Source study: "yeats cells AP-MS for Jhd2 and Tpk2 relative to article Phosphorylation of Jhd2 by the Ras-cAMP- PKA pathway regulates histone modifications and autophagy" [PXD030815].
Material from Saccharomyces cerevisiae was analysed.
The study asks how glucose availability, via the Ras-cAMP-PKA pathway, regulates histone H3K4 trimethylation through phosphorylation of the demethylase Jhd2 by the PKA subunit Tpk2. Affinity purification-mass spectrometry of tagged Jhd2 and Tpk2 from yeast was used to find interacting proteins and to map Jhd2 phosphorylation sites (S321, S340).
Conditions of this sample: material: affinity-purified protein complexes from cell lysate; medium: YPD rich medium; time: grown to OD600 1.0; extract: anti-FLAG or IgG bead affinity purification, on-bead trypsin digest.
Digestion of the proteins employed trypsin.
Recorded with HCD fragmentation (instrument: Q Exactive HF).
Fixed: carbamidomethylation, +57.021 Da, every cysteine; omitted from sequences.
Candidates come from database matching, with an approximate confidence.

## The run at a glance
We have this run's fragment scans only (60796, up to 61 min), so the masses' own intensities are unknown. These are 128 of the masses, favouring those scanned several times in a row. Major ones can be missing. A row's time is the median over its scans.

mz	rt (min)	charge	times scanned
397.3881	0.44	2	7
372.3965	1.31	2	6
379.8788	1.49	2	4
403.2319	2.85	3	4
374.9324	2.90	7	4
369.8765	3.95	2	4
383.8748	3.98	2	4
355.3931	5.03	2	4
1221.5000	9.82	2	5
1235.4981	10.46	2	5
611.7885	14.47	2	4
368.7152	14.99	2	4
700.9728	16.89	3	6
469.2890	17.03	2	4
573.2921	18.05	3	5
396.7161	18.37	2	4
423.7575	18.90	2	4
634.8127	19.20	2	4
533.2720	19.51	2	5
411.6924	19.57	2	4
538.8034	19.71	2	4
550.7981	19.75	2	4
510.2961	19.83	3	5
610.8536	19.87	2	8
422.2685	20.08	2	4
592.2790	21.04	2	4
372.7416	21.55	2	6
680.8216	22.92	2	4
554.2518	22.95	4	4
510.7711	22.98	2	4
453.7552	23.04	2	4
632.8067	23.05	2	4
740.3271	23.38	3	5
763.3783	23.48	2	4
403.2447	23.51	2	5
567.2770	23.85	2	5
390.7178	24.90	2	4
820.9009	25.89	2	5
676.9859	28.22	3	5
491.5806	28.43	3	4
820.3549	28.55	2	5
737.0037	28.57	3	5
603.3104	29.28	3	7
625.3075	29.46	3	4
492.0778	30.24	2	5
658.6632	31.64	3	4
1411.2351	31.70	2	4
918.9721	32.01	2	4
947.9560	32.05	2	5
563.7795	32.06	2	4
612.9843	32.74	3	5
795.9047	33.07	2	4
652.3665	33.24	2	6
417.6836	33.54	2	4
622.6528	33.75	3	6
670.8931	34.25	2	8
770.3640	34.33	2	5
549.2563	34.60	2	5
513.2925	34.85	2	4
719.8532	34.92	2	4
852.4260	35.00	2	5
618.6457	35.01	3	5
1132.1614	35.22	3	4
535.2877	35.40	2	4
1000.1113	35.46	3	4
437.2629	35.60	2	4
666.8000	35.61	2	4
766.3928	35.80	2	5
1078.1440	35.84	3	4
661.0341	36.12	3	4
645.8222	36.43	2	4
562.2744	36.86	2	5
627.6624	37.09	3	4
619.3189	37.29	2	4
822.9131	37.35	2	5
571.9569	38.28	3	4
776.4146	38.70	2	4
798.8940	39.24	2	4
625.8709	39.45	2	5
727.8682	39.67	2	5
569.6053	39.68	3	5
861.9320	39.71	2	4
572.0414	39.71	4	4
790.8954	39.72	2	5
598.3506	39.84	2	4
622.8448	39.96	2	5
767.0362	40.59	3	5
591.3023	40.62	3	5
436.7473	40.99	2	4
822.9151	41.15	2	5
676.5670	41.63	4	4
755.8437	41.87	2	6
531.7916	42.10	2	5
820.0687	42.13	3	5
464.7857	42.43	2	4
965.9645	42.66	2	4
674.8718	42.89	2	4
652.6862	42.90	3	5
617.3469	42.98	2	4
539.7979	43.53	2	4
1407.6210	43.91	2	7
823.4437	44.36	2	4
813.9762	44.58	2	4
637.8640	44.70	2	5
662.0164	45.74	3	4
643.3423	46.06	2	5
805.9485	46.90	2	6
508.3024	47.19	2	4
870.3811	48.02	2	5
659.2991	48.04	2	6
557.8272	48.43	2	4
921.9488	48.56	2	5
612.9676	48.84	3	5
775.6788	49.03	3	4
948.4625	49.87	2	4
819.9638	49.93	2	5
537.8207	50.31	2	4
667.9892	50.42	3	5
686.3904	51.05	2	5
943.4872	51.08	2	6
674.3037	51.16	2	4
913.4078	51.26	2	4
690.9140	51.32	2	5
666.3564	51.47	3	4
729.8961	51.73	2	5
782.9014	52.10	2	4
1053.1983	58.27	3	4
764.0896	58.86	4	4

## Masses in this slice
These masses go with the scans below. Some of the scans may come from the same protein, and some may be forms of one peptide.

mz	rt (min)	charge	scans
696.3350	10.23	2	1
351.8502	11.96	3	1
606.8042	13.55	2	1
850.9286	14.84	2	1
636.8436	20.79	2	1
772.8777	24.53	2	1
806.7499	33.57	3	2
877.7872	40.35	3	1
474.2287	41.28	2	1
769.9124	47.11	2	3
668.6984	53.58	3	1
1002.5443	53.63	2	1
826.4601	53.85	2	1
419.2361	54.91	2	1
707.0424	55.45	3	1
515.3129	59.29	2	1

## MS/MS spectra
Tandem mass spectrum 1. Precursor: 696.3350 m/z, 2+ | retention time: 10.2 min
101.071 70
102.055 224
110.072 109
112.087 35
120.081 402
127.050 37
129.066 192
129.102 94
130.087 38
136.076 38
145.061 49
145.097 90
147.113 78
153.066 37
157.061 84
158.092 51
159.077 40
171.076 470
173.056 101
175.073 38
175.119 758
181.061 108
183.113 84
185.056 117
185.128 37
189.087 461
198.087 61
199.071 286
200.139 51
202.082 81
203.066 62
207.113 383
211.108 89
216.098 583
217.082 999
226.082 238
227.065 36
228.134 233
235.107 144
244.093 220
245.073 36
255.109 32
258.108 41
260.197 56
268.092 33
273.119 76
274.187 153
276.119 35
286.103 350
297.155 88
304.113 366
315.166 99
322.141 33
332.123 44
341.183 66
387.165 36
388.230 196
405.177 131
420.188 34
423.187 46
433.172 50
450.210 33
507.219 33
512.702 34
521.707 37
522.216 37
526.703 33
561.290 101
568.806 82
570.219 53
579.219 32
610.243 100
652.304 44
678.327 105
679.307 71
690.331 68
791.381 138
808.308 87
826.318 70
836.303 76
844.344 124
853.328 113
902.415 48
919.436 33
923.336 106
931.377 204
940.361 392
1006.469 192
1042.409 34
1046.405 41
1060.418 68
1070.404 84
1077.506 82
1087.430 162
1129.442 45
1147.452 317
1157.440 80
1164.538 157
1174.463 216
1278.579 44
Peak labels: y1 +K 147.11 | y2 +L 260.20 | y5 +GDE 561.29 | y6 +E 690.33 | y7 +T 791.38 | y8 +Q 919.44 | y9 +S 1006.47 | y10 +A 1077.51 | y11 +S 1164.54 | y12 +N 1278.58 | b2 +IN 228.13 | b3 +S 315.17 | y1-H2O 129.10 | y1-NH3 130.09 | y8-NH3 902.42 | b2-NH3 211.11 | b3-H2O 297.16 | a2 200.14 | immonium Q 101.07 | immonium E 102.06
Peptide matches:
1. INSASQTEGDELK (prob. 90%)

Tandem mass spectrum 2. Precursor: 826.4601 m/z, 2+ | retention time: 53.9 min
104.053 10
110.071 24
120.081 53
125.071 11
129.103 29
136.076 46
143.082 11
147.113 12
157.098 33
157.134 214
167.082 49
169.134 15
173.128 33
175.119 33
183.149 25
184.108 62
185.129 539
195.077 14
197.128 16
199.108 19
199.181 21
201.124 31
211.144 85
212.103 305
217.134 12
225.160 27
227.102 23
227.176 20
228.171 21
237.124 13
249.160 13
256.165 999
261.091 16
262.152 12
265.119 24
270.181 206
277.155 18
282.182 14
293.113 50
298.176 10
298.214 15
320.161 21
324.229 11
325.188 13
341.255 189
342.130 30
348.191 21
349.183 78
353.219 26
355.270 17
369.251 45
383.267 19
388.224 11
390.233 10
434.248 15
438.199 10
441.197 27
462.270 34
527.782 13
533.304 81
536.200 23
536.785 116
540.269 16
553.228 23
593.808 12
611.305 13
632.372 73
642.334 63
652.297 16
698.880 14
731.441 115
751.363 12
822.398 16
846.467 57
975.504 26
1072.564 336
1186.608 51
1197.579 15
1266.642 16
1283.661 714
Peak labels: y1 +R 175.12 | y2 +S 262.15 | y3 +S 349.18 | y4 +I 462.27 | y5 +A 533.30 | y6 +V 632.37 | y7 +V 731.44 | y8 +D 846.47 | y9 +E 975.50 | y10 +P 1072.56 | y10^2+ 536.79 | y11 +N 1186.61 | y11^2+ 593.81 | y12 +P 1283.66 | y12^2+ 642.33 | y13^2+ +I 698.88 | b2 +IA 185.13 | b3 +A 256.17 | b4 +I 369.25 | y10-H2O^2+ 527.78 | y12-NH3 1266.64 | a2 157.13 | a3 228.17 | a4 341.26 | int. AA 143.08 | int. IS-CO 173.13 | int. IP-CO 183.15 | int. PN-CO 184.11 | int. PE-CO 199.11 | int. IS 201.12 | int. IP 211.14 | int. PN 212.10 | int. PE 227.10 | int. VVA 270.18 | int. AIP 282.18 | int. IPN 325.19 | int. PED 342.13 | int. AAIP 353.22 | int. VVAI 383.27 | int. PNPE 438.20 | int. PEDV 441.20 | int. PEDVV 540.27 | int. PNPED 553.23 | int. PEDVVA 611.31 | int. PNPEDV 652.30
Peptide matches:
1. IAAIPNPEDVVAISSR (prob. 90%)

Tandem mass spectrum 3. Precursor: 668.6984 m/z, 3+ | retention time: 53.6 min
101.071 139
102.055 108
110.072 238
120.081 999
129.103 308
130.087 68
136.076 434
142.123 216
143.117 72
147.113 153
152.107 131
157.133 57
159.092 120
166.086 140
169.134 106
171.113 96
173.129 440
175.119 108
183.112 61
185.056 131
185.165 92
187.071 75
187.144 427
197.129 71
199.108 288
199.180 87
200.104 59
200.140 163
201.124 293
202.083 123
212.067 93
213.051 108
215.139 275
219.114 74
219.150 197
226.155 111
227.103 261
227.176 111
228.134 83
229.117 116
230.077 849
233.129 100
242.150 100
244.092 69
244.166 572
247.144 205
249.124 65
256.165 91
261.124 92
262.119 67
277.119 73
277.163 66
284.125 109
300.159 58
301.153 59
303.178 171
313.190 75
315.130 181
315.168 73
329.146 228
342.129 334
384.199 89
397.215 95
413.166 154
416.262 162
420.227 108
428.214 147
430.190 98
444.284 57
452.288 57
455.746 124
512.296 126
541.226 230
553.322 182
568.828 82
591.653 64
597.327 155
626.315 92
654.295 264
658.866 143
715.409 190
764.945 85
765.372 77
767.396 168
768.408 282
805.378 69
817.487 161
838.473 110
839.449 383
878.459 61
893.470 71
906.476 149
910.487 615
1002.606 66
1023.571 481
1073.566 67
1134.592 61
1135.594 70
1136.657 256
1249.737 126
Peak labels: y1 +R 175.12 | y3 +GA 303.18 | y4 +L 416.26 | y5 +H 553.32 | y5^2+ 277.16 | y7 +NT 768.41 | y8 +A 839.45 | y8^2+ 420.23 | y9 +A 910.49 | y9^2+ 455.75 | y10 +L 1023.57 | y11 +L 1136.66 | y11^2+ 568.83 | y12 +L 1249.74 | y17^3+ 597.33 | b2 +LT 215.14 | b2-H2O 197.13 | a2 187.14 | int. LGA 242.15 | int. LAA 256.17 | int. AQL 313.19 | int. DAQ 315.13 | int. PED 342.13 | int. PEDA 413.17 | int. DAQL 428.21 | int. PEDAQ 541.23 | immonium Q 101.07 | immonium E 102.06 | immonium H 110.07
Peptide matches:
1. LTPEDAQLLLAANTHLGAR (prob. 99%)

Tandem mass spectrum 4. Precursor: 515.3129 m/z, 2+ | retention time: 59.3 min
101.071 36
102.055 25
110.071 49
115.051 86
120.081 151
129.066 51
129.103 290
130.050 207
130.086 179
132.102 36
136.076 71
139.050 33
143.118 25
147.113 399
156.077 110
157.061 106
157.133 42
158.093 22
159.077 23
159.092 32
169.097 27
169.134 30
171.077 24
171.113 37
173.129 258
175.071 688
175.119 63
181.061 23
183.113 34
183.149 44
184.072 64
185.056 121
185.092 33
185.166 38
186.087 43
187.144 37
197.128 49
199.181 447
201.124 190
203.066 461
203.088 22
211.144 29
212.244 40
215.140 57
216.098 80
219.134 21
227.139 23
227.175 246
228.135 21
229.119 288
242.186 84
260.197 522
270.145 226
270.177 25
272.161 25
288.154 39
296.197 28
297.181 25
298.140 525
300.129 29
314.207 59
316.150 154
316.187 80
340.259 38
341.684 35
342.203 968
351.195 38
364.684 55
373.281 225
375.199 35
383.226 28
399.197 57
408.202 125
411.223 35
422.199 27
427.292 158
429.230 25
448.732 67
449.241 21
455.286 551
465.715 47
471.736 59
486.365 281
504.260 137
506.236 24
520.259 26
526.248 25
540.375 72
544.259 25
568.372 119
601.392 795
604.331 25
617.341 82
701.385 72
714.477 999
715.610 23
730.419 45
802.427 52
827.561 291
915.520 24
Peak labels: y1 +K 147.11 | y2 +L 260.20 | y3 +I 373.28 | y4 +I 486.37 | y5 +D 601.39 | y6 +I 714.48 | y7 +L 827.56 | b2 +DS 203.07 | b3 +L 316.15 | b4 +I 429.23 | b5 +D 544.26 | y1-H2O 129.10 | y1-NH3 130.09 | y2-H2O 242.19 | b2-H2O 185.06 | b3-H2O 298.14 | b4-H2O 411.22 | b5-H2O 526.25 | a2 175.07 | a3 288.15 | int. SL-CO 173.13 | int. SL-H2O 183.11 | int. LI-CO 199.18 | int. SL 201.12 | int. LI 227.18 | int. ID 229.12 | int. SLI-H2O 296.20 | int. SLI 314.21 | int. IIL 340.26 | int. LID 342.20 | int. LIDI 455.29
Peptide matches:
1. DSLIDIILK (prob. 99%)

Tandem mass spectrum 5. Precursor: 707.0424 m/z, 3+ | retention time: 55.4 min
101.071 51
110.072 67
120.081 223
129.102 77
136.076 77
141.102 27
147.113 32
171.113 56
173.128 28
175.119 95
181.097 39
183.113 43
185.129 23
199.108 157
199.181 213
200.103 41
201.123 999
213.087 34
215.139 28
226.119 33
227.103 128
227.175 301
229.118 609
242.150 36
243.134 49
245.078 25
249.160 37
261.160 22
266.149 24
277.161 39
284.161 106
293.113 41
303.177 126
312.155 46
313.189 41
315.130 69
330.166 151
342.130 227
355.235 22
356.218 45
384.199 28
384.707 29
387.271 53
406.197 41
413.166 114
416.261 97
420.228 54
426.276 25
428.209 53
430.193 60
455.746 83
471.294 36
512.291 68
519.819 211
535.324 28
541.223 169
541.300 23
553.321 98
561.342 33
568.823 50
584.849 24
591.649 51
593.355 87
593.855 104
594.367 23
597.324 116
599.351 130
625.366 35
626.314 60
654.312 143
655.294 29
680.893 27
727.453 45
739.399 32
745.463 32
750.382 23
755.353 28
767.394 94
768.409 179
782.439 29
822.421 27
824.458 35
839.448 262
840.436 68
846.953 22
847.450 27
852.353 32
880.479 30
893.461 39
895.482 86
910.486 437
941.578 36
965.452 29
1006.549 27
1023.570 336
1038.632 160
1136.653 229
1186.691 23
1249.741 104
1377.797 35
Relative to scan 3, this peptide measures about 115.03 Da heavier. Recurring here: scan 3's y8, y8^2+, y9, y9^2+, y10, y11, y12 and y17^3+. Shifted by that mass: that scan's b2 to 330.17 (b3 here).
Peak labels: y1 +R 175.12 | y3 +GA 303.18 | y4 +L 416.26 | y5 +H 553.32 | y5^2+ 277.16 | y7 +NT 768.41 | y7^2+ 384.71 | y8 +A 839.45 | y8^2+ 420.23 | y9 +A 910.49 | y9^2+ 455.75 | y10 +L 1023.57 | y10^2+ 512.29 | y11 +L 1136.65 | y12 +L 1249.74 | y12^2+ 625.37 | y13 +Q 1377.80 | y15^2+ +DA 782.44 | y16^2+ +E 846.95 | y17^2+ +P 895.48 | y17^3+ 597.32 | b2 +DL 229.12 | b3 +T 330.17 | y8-NH3 822.42 | y9-NH3 893.46 | y10-NH3 1006.55 | y13-NH3^2+ 680.89 | b3-H2O 312.16 | b9-H2O 965.45 | a2 201.12 | int. LG 171.11 | int. TP-H2O 181.10 | int. LA 185.13 | int. TP 199.11 | int. LL-CO 199.18 | int. AQ 200.10 | int. LT 215.14 | int. PE 227.10 | int. LL 227.18 | int. QL 242.15 | int. ED 245.08 | int. AQL 313.19 | int. DAQ 315.13 | int. PED 342.13 | int. QLL 355.24 | int. PEDA 413.17 | int. PEDAQ 541.22 | int. PEDAQL 654.31 | immonium Q 101.07 | immonium H 110.07 | y16^2+ isotope 847.45
Peptide matches:
1. DLTPEDAQLLLAANTHLGAR (prob. 99%)

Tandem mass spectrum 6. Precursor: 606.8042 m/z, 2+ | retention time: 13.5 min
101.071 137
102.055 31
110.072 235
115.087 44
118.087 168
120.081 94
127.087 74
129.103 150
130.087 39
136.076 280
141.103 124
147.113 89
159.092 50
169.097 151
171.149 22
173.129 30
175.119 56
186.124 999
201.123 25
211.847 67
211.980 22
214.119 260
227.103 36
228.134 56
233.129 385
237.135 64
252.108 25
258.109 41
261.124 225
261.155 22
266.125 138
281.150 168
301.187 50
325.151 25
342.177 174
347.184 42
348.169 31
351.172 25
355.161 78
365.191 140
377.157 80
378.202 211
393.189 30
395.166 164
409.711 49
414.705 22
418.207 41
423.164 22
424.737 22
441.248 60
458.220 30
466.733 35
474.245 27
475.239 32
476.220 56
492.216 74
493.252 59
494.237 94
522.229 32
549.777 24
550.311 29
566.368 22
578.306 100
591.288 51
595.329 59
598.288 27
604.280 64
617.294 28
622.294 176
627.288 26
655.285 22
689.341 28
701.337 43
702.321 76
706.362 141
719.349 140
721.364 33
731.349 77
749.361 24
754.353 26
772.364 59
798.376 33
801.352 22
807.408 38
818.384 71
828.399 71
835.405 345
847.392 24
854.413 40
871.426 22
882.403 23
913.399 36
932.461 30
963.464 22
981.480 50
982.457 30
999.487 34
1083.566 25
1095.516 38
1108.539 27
Peak labels: y1 +V 118.09 | y2 +Y 281.15 | y3 +P 378.20 | y6 +HQE 772.36 | y7 +V 871.43 | y8 +Q 999.49 | y9^2+ +V 549.78 | b2 +NV 214.12 | b3 +Q 342.18 | b4 +V 441.25 | b5 +H 578.31 | b6 +Q 706.36 | b7 +E 835.41 | b7^2+ 418.21 | b8 +P 932.46 | b8^2+ 466.73 | b9 +Y 1095.52 | y5-H2O 617.29 | y6-H2O 754.35 | y7-NH3 854.41 | y8-H2O 981.48 | y8-NH3 982.46 | b3-NH3 325.15 | b6-NH3 689.34 | b7-NH3 818.38 | b8-NH3^2+ 458.22 | a2 186.12 | a5 550.31 | a7 807.41 | precursor-NH3^2+ 598.29 | int. EP 227.10 | int. VQ 228.13 | int. PY-CO 233.13 | int. VH 237.14 | int. QE 258.11 | int. PY 261.12 | int. HQ 266.13 | int. QEP 355.16 | int. QVH 365.19 | int. HQE-H2O 377.16 | int. HQE 395.17 | int. QVHQ 493.25 | int. VHQE 494.24 | immonium Q 101.07 | immonium E 102.06 | immonium H 110.07 | immonium Y 136.08
Peptide matches:
1. NVQVHQEPYV (prob. 99%)

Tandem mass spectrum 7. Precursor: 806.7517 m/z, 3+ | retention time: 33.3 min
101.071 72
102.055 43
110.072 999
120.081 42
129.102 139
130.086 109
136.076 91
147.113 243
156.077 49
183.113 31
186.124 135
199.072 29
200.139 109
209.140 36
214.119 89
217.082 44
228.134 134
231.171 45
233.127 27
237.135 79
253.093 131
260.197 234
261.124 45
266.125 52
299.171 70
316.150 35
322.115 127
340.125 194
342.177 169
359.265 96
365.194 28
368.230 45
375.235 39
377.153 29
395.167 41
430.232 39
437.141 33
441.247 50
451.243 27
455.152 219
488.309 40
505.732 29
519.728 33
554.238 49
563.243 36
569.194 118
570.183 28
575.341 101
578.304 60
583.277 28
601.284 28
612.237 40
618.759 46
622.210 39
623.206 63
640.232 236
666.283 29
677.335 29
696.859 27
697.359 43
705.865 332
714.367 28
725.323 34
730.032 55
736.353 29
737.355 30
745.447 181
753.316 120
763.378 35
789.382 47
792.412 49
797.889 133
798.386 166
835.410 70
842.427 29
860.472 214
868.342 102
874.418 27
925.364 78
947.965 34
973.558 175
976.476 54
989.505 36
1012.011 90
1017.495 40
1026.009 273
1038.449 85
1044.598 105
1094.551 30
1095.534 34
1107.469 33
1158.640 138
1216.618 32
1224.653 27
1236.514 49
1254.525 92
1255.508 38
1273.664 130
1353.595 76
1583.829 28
Compared with scan 6, the neutral mass is about 1205.64 Da heavier. The peaks in common include that scan's b2, b3, b4, b5, b7 and b9. Moved by the same mass: that scan's y3 to 1583.83 (y14 here).
Peak labels: y2 +VI 231.17 | y3 +H 368.23 | y11 1224.65 | y14 +PYV 1583.83 | y14^2+ 792.41 | y17^2+ +HQE 989.51 | b2 +NV 214.12 | b3 +Q 342.18 | b4 +V 441.25 | b5 +H 578.30 | b7 +QE 835.41 | b9 +PY 1095.53 | b16^2+ 947.97 | b17^2+ +G 976.48 | b18^2+ +V 1026.01 | b19^2+ +H 1094.55 | b18-NH3^2+ 1017.50 | a2 186.12 | int. QVH 365.19 | int. HQE 395.17 | immonium Q 101.07 | immonium E 102.06 | immonium H 110.07 | immonium F 120.08 | immonium Y 136.08
Peptide matches:
1. NVQVHQEPYVFNARPDGVHVI (prob. 99%)

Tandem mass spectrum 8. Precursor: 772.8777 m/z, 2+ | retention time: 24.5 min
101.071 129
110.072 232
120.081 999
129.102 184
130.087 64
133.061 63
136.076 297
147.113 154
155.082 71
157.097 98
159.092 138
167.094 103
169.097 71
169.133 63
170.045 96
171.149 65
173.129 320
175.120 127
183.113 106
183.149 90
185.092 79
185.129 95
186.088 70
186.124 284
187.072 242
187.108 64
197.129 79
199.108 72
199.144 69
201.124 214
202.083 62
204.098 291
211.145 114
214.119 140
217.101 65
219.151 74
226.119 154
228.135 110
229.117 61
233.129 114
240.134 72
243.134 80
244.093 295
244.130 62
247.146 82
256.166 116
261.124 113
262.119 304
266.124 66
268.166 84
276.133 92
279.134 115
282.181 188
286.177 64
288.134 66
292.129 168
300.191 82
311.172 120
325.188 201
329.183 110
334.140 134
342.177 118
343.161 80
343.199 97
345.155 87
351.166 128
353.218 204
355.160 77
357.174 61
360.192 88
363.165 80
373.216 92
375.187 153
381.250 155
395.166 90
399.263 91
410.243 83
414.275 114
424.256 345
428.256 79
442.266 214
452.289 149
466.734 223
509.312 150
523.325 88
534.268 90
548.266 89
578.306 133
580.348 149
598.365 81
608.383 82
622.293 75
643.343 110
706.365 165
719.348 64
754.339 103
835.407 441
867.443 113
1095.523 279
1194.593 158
Relative to scan 6, this peptide measures about 332.15 Da heavier. Shared peaks include scan 6's b2, b3, b5, b6, b7, b8^2+ and b9.
Peak labels: y2 +NA 204.10 | y3 +F 351.17 | b2 +NV 214.12 | b3 +Q 342.18 | b5 +VH 578.31 | b6 +Q 706.37 | b7 +E 835.41 | b8^2+ +P 466.73 | b9 +Y 1095.52 | b9^2+ 548.27 | b10 +V 1194.59 | y2-H2O 186.09 | y2-NH3 187.07 | y3-NH3 334.14 | b12-H2O^2+ 719.35 | a2 186.12 | int. QEP 355.16 | int. PYV 360.19 | int. HQE 395.17 | immonium Q 101.07 | immonium H 110.07 | immonium F 120.08 | immonium Y 136.08
Peptide matches:
1. NVQVHQEPYVFNA (prob. 99%)

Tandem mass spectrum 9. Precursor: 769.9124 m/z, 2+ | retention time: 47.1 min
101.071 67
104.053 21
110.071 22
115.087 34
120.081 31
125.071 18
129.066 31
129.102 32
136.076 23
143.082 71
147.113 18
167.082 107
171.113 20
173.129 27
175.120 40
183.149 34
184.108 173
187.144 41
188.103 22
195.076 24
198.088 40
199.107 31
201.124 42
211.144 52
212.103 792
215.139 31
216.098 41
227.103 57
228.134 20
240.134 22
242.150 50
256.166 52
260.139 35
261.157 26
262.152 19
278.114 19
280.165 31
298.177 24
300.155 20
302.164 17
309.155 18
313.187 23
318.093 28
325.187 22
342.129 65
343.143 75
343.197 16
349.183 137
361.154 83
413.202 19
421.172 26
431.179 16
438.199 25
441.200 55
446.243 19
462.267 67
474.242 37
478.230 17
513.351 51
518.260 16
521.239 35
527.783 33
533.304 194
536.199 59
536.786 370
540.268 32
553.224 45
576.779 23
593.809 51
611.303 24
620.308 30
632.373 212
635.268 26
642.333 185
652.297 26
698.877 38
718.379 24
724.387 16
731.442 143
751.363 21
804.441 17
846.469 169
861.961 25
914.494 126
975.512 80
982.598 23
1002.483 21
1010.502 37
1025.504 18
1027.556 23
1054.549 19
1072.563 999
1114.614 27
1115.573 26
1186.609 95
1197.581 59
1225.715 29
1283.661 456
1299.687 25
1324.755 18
Against scan 2, the neutral mass is about 113.10 Da lighter. Shared peaks include that scan's y9, y10, y10^2+, y11, y11^2+, y12, y12^2+ and y13^2+.
Peak labels: y1 +R 175.12 | y2 +S 262.15 | y3 +S 349.18 | y4 +I 462.27 | y5 +A 533.30 | y6 +V 632.37 | y7 +V 731.44 | y8 +D 846.47 | y9 +E 975.51 | y10 +P 1072.56 | y10^2+ 536.79 | y11 +N 1186.61 | y11^2+ 593.81 | y12 +P 1283.66 | y12^2+ 642.33 | y13^2+ +I 698.88 | b2 +AA 143.08 | b3 +I 256.17 | y10-H2O 1054.55 | y10-H2O^2+ 527.78 | b2-H2O 125.07 | a2 115.09 | int. VA 171.11 | int. IS-CO 173.13 | int. IP-CO 183.15 | int. PN-CO 184.11 | int. PE-CO 199.11 | int. IS 201.12 | int. IP 211.14 | int. PN 212.10 | int. PE 227.10 | int. PNP 309.16 | int. IPN 325.19 | int. PED 342.13 | int. PNPE 438.20 | int. PEDV 441.20 | int. PEDVV 540.27 | int. PNPED 553.22 | int. PEDVVA 611.30 | int. PNPEDV 652.30
Peptide matches:
1. AAIPNPEDVVAISSR (prob. 99%)

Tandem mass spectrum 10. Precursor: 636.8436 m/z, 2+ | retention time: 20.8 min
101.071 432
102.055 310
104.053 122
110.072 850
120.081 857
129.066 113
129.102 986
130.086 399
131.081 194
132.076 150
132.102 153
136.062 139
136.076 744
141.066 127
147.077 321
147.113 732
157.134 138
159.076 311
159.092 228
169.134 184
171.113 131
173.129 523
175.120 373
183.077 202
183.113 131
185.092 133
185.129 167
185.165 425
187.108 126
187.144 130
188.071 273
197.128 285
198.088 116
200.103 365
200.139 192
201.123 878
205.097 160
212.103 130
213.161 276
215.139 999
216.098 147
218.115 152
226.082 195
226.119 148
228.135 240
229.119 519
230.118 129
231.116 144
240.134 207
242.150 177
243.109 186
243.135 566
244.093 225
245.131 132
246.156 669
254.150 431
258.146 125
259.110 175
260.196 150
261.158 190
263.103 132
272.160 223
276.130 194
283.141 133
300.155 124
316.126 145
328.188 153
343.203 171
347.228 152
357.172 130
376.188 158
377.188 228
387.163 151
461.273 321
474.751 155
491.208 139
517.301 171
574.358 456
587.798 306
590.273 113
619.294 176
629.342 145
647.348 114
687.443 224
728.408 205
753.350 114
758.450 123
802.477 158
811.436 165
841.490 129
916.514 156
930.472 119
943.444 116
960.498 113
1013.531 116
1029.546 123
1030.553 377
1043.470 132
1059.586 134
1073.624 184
Peak labels: y1 +K 147.11 | y3 +TV 347.23 | y4 +N 461.27 | y5 +L 574.36 | y6 +I 687.44 | y7 +D 802.48 | y8 +N 916.51 | y9 +N 1030.55 | b2 +LE 243.14 | y1-H2O 129.10 | y1-NH3 130.09 | y9-NH3 1013.53 | a2 215.14 | immonium E 102.06
Peptide matches:
1. LENNDILNTVK (prob. 99%)

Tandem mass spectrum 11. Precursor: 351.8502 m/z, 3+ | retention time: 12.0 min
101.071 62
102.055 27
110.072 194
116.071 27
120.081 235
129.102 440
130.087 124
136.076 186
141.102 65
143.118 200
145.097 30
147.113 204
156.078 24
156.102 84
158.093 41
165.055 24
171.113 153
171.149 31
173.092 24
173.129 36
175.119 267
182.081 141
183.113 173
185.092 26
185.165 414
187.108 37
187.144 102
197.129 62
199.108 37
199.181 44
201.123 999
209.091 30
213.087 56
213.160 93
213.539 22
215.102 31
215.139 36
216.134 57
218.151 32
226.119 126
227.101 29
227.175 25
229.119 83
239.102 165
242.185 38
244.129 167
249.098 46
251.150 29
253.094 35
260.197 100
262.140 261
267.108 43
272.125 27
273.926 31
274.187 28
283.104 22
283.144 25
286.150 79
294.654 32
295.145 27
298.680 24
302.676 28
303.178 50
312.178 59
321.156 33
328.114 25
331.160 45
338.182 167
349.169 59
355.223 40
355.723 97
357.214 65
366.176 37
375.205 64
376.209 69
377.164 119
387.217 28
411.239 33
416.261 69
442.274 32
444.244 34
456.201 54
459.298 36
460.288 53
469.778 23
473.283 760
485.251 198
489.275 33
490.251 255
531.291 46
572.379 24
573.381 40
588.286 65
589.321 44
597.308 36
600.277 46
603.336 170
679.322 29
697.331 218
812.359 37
Peak labels: y1 +R 175.12 | y2 +Y 338.18 | y3 +F 485.25 | y4 +D 600.28 | y5 +P 697.33 | y5^2+ 349.17 | y6 +D 812.36 | b2 +IK 242.19 | b3 +D 357.21 | y1-NH3 158.09 | y2-NH3 321.16 | y5-H2O 679.32 | immonium F 120.08 | immonium Y 136.08
Peptide matches:
1. IKDPDFYR (prob. 99%)

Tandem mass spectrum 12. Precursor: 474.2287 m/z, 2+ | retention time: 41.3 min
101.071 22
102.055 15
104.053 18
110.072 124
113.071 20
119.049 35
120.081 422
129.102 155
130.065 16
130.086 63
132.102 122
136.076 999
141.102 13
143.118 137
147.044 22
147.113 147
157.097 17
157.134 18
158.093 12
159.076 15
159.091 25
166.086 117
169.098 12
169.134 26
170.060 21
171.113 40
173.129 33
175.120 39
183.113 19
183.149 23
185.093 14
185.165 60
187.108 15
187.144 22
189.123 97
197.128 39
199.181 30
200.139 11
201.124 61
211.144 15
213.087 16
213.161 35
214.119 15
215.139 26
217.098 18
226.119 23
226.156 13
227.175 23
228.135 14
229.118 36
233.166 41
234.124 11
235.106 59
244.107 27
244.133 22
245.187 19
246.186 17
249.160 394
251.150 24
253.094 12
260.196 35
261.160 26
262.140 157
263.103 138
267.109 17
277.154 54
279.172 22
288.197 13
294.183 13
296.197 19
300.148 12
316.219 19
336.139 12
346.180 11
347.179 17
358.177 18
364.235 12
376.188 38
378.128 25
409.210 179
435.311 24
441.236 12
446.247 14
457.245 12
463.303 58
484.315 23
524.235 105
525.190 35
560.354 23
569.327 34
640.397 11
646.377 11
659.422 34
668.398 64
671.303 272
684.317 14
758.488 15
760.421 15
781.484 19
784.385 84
Peak labels: y1 +K 147.11 | y2 +D 262.14 | y3 +F 409.21 | y4 +D 524.24 | y5 +F 671.30 | y6 +L 784.39 | b2 +YL 277.15 | y1-H2O 129.10 | y1-NH3 130.09 | a2 249.16 | int. LF-CO 233.17 | int. FD-CO 235.11 | int. LF 261.16 | int. FD 263.10 | int. LFD 376.19 | int. DFD 378.13 | immonium F 120.08 | immonium Y 136.08
Peptide matches:
1. YLFDFDK (prob. 99%)

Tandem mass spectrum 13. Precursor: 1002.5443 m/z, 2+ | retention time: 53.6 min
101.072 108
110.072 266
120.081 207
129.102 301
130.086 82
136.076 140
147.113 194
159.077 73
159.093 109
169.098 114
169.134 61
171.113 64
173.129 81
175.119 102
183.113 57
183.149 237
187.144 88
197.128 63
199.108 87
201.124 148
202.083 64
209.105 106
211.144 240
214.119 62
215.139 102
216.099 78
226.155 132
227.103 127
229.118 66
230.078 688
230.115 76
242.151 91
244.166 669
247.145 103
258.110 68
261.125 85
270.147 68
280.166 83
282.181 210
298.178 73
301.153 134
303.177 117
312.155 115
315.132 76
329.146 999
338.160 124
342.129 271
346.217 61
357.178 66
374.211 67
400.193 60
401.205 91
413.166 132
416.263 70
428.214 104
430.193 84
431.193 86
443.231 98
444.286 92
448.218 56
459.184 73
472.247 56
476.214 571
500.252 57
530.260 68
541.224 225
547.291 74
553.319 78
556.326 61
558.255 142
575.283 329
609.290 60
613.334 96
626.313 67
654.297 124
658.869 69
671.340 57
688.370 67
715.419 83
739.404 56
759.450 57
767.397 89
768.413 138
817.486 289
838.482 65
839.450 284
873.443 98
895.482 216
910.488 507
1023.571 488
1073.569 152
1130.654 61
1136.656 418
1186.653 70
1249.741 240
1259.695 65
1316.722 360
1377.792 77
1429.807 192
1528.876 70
Same neutral mass as scan 3, in a different charge state and at about the same time. Shared peaks include that scan's y4, y5, y7, y8, y9, y10, y11 and y12.
Peak labels: y1 +R 175.12 | y3 +GA 303.18 | y4 +L 416.26 | y5 +H 553.32 | y7 +NT 768.41 | y8 +A 839.45 | y9 +A 910.49 | y10 +L 1023.57 | y11 +L 1136.66 | y12 +L 1249.74 | y13 +Q 1377.79 | y17^2+ 895.48 | b2 +LT 215.14 | b2-H2O 197.13 | b6-H2O 609.29 | a2 187.14 | int. LGA 242.15 | int. DAQ 315.13 | int. PED 342.13 | int. PEDA 413.17 | int. DAQL 428.21 | int. PEDAQ 541.22 | immonium Q 101.07 | immonium H 110.07
Peptide matches:
1. LTPEDAQLLLAANTHLGAR (prob. 99%)

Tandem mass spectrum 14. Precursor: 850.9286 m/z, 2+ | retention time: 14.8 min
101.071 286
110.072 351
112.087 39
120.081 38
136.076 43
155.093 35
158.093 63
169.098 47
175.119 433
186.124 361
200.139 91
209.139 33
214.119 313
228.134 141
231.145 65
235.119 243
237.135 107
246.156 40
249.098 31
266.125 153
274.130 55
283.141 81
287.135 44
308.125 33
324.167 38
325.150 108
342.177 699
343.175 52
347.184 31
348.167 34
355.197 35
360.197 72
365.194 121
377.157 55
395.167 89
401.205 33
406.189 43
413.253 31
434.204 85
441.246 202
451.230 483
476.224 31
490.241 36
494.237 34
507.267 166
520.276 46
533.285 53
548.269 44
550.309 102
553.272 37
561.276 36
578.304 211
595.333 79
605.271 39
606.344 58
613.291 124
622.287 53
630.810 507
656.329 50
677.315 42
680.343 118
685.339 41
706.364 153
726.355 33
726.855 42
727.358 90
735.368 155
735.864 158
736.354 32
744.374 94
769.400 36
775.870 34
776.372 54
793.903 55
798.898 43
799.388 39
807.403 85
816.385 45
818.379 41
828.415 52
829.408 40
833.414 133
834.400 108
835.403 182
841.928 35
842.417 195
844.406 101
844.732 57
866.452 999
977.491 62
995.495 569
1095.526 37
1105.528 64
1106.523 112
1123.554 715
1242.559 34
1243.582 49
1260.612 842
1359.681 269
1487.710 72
Compared with scan 8, this peptide measures about 156.10 Da heavier. Recurring here: scan 8's b2, b3, b5, b6, b7, b9 and b9^2+. Shifted by that mass: that scan's y2 to 360.20 (y3 here), y3 to 507.27 (y4 here).
Peak labels: y1 +R 175.12 | y2 +A 246.16 | y3 +N 360.20 | y4 +F 507.27 | y6 +YV 769.40 | y7 +P 866.45 | y8 +E 995.50 | y9 +Q 1123.55 | y10 +H 1260.61 | y10^2+ 630.81 | y11 +V 1359.68 | y11^2+ 680.34 | y12^2+ +Q 744.37 | y13^2+ +V 793.90 | b2 +NV 214.12 | b3 +Q 342.18 | b4 +V 441.25 | b5 +H 578.30 | b6 +Q 706.36 | b7 +E 835.40 | b9 +PY 1095.53 | b9^2+ 548.27 | y1-NH3 158.09 | y3-NH3 343.18 | y4-NH3 490.24 | y8-H2O 977.49 | y9-NH3 1106.52 | y9-H2O^2+ 553.27 | y10-NH3 1243.58 | y12-H2O^2+ 735.37 | y12-NH3^2+ 735.86 | b3-H2O 324.17 | b3-NH3 325.15 | b5-NH3 561.28 | b7-NH3 818.38 | a2 186.12 | a4 413.25 | a5 550.31 | precursor-H2O^2+ 841.93 | precursor-NH3^2+ 842.42 | int. VQ-CO 200.14 | int. VH-CO 209.14 | int. VQ 228.13 | int. VH 237.14 | int. HQ 266.13 | int. QVH 365.19 | int. HQE-H2O 377.16 | int. HQE 395.17 | int. VHQE 494.24 | immonium Q 101.07 | immonium H 110.07 | immonium R-NH3 112.09 | immonium F 120.08 | immonium Y 136.08
Peptide matches:
1. NVQVHQEPYVFNAR (prob. 99%)

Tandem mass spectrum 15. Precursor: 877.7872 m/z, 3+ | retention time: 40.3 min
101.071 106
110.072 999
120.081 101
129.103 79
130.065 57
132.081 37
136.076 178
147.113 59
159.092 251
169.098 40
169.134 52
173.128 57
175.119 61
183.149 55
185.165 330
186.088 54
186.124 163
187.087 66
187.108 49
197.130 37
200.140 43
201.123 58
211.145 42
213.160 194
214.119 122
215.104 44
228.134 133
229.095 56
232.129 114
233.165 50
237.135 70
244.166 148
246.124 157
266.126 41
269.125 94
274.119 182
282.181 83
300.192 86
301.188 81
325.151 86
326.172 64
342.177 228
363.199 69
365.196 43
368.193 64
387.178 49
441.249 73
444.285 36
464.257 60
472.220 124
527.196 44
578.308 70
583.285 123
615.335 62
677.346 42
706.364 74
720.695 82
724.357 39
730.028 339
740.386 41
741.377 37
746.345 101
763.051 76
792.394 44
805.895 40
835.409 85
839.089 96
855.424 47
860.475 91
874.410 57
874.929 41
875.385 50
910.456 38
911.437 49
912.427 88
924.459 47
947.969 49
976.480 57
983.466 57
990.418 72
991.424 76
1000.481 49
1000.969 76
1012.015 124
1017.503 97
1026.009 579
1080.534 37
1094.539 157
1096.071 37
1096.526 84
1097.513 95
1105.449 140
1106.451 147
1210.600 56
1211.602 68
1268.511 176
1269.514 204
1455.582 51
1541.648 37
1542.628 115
Against scan 7, the neutral mass is about 213.11 Da heavier. The peaks in common include that scan's b3, b4, b5, b7, b16^2+, b17^2+, b18^2+ and b19^2+. Shifted by that mass, divided by the ion's charge: that scan's y2 to 444.29 (y4 here), y17^2+ to 1096.07 (y19^2+ here).
Peak labels: y2 +NV 232.13 | y4 +VI 444.29 | y19^2+ 1096.07 | b2 +NV 214.12 | b3 +Q 342.18 | b4 +V 441.25 | b5 +H 578.31 | b6 +Q 706.36 | b7 +E 835.41 | b16^2+ 947.97 | b17^2+ +G 976.48 | b18^2+ +V 1026.01 | b19^2+ +H 1094.54 | y2-NH3 215.10 | b3-NH3 325.15 | b18-NH3^2+ 1017.50 | a2 186.12 | int. QVH 365.20 | immonium Q 101.07 | immonium H 110.07 | immonium F 120.08 | immonium Y 136.08
Peptide matches:
1. NVQVHQEPYVFNARPDGVHVINV (prob. 99%)

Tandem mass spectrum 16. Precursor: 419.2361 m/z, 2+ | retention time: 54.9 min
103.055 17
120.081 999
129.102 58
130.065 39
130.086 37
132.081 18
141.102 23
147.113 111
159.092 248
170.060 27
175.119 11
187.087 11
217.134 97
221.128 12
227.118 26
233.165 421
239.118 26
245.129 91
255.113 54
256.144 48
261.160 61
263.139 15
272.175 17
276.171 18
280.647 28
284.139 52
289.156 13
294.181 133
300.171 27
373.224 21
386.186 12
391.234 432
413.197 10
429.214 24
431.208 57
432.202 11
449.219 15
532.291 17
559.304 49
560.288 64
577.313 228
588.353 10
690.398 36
Peak labels: y1 +K 147.11 | y4 +MGN 449.22 | y5^2+ +K 289.16 | y6 +I 690.40 | b2 +FI 261.16 | b5 +KMG 577.31 | y1-H2O 129.10 | y1-NH3 130.09 | y4-H2O 431.21 | b5-H2O 559.30 | b5-NH3 560.29 | b5-NH3^2+ 280.65 | a2 233.17 | int. IKM 373.22 | immonium F 120.08
Peptide matches:
1. FIKMGNK (prob. 98%)

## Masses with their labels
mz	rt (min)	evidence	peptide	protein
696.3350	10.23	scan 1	INSASQTEGDELK	HPR1
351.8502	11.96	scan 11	IKDPDFYR	HPR1
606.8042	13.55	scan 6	NVQVHQEPYV	RPS0B (or a close relative)
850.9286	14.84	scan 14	NVQVHQEPYVFNAR	RPS0B (or a close relative)
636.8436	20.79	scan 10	LENNDILNTVK	HPR1
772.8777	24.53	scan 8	NVQVHQEPYVFNA	RPS0B (or a close relative)
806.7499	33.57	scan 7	NVQVHQEPYVFNARPDGVHVI	RPS0B (or a close relative)
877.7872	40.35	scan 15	NVQVHQEPYVFNARPDGVHVINV	RPS0B (or a close relative)
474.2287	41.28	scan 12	YLFDFDK	HPR1
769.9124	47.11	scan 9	AAIPNPEDVVAISSR	RPS0B (or a close relative)
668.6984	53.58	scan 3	LTPEDAQLLLAANTHLGAR	RPS0B (or a close relative)
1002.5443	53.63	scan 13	LTPEDAQLLLAANTHLGAR	RPS0B (or a close relative)
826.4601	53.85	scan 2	IAAIPNPEDVVAISSR	RPS0B (or a close relative)
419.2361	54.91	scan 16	FIKMGNK	HPR1
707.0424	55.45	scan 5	DLTPEDAQLLLAANTHLGAR	RPS0B (or a close relative)
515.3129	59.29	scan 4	DSLIDIILK	HPR1

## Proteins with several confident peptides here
- Scans 1, 4, 10, 11, 12 and 16: 6 peptides of THO complex subunit HPR1 (HPR1, P17629). These scans cover residues 62-70, 188-198, 466-473, 520-526, 590-596 and 671-683 of its 752 residues.
- Scans 2, 3, 5, 6, 7, 8, 9, 13, 14 and 15: 9 peptides of Small ribosomal subunit protein uS2B (RPS0B, P46654). These scans cover residues 8-50 and 64-79 of its 252 residues. Each could also come from a close relative.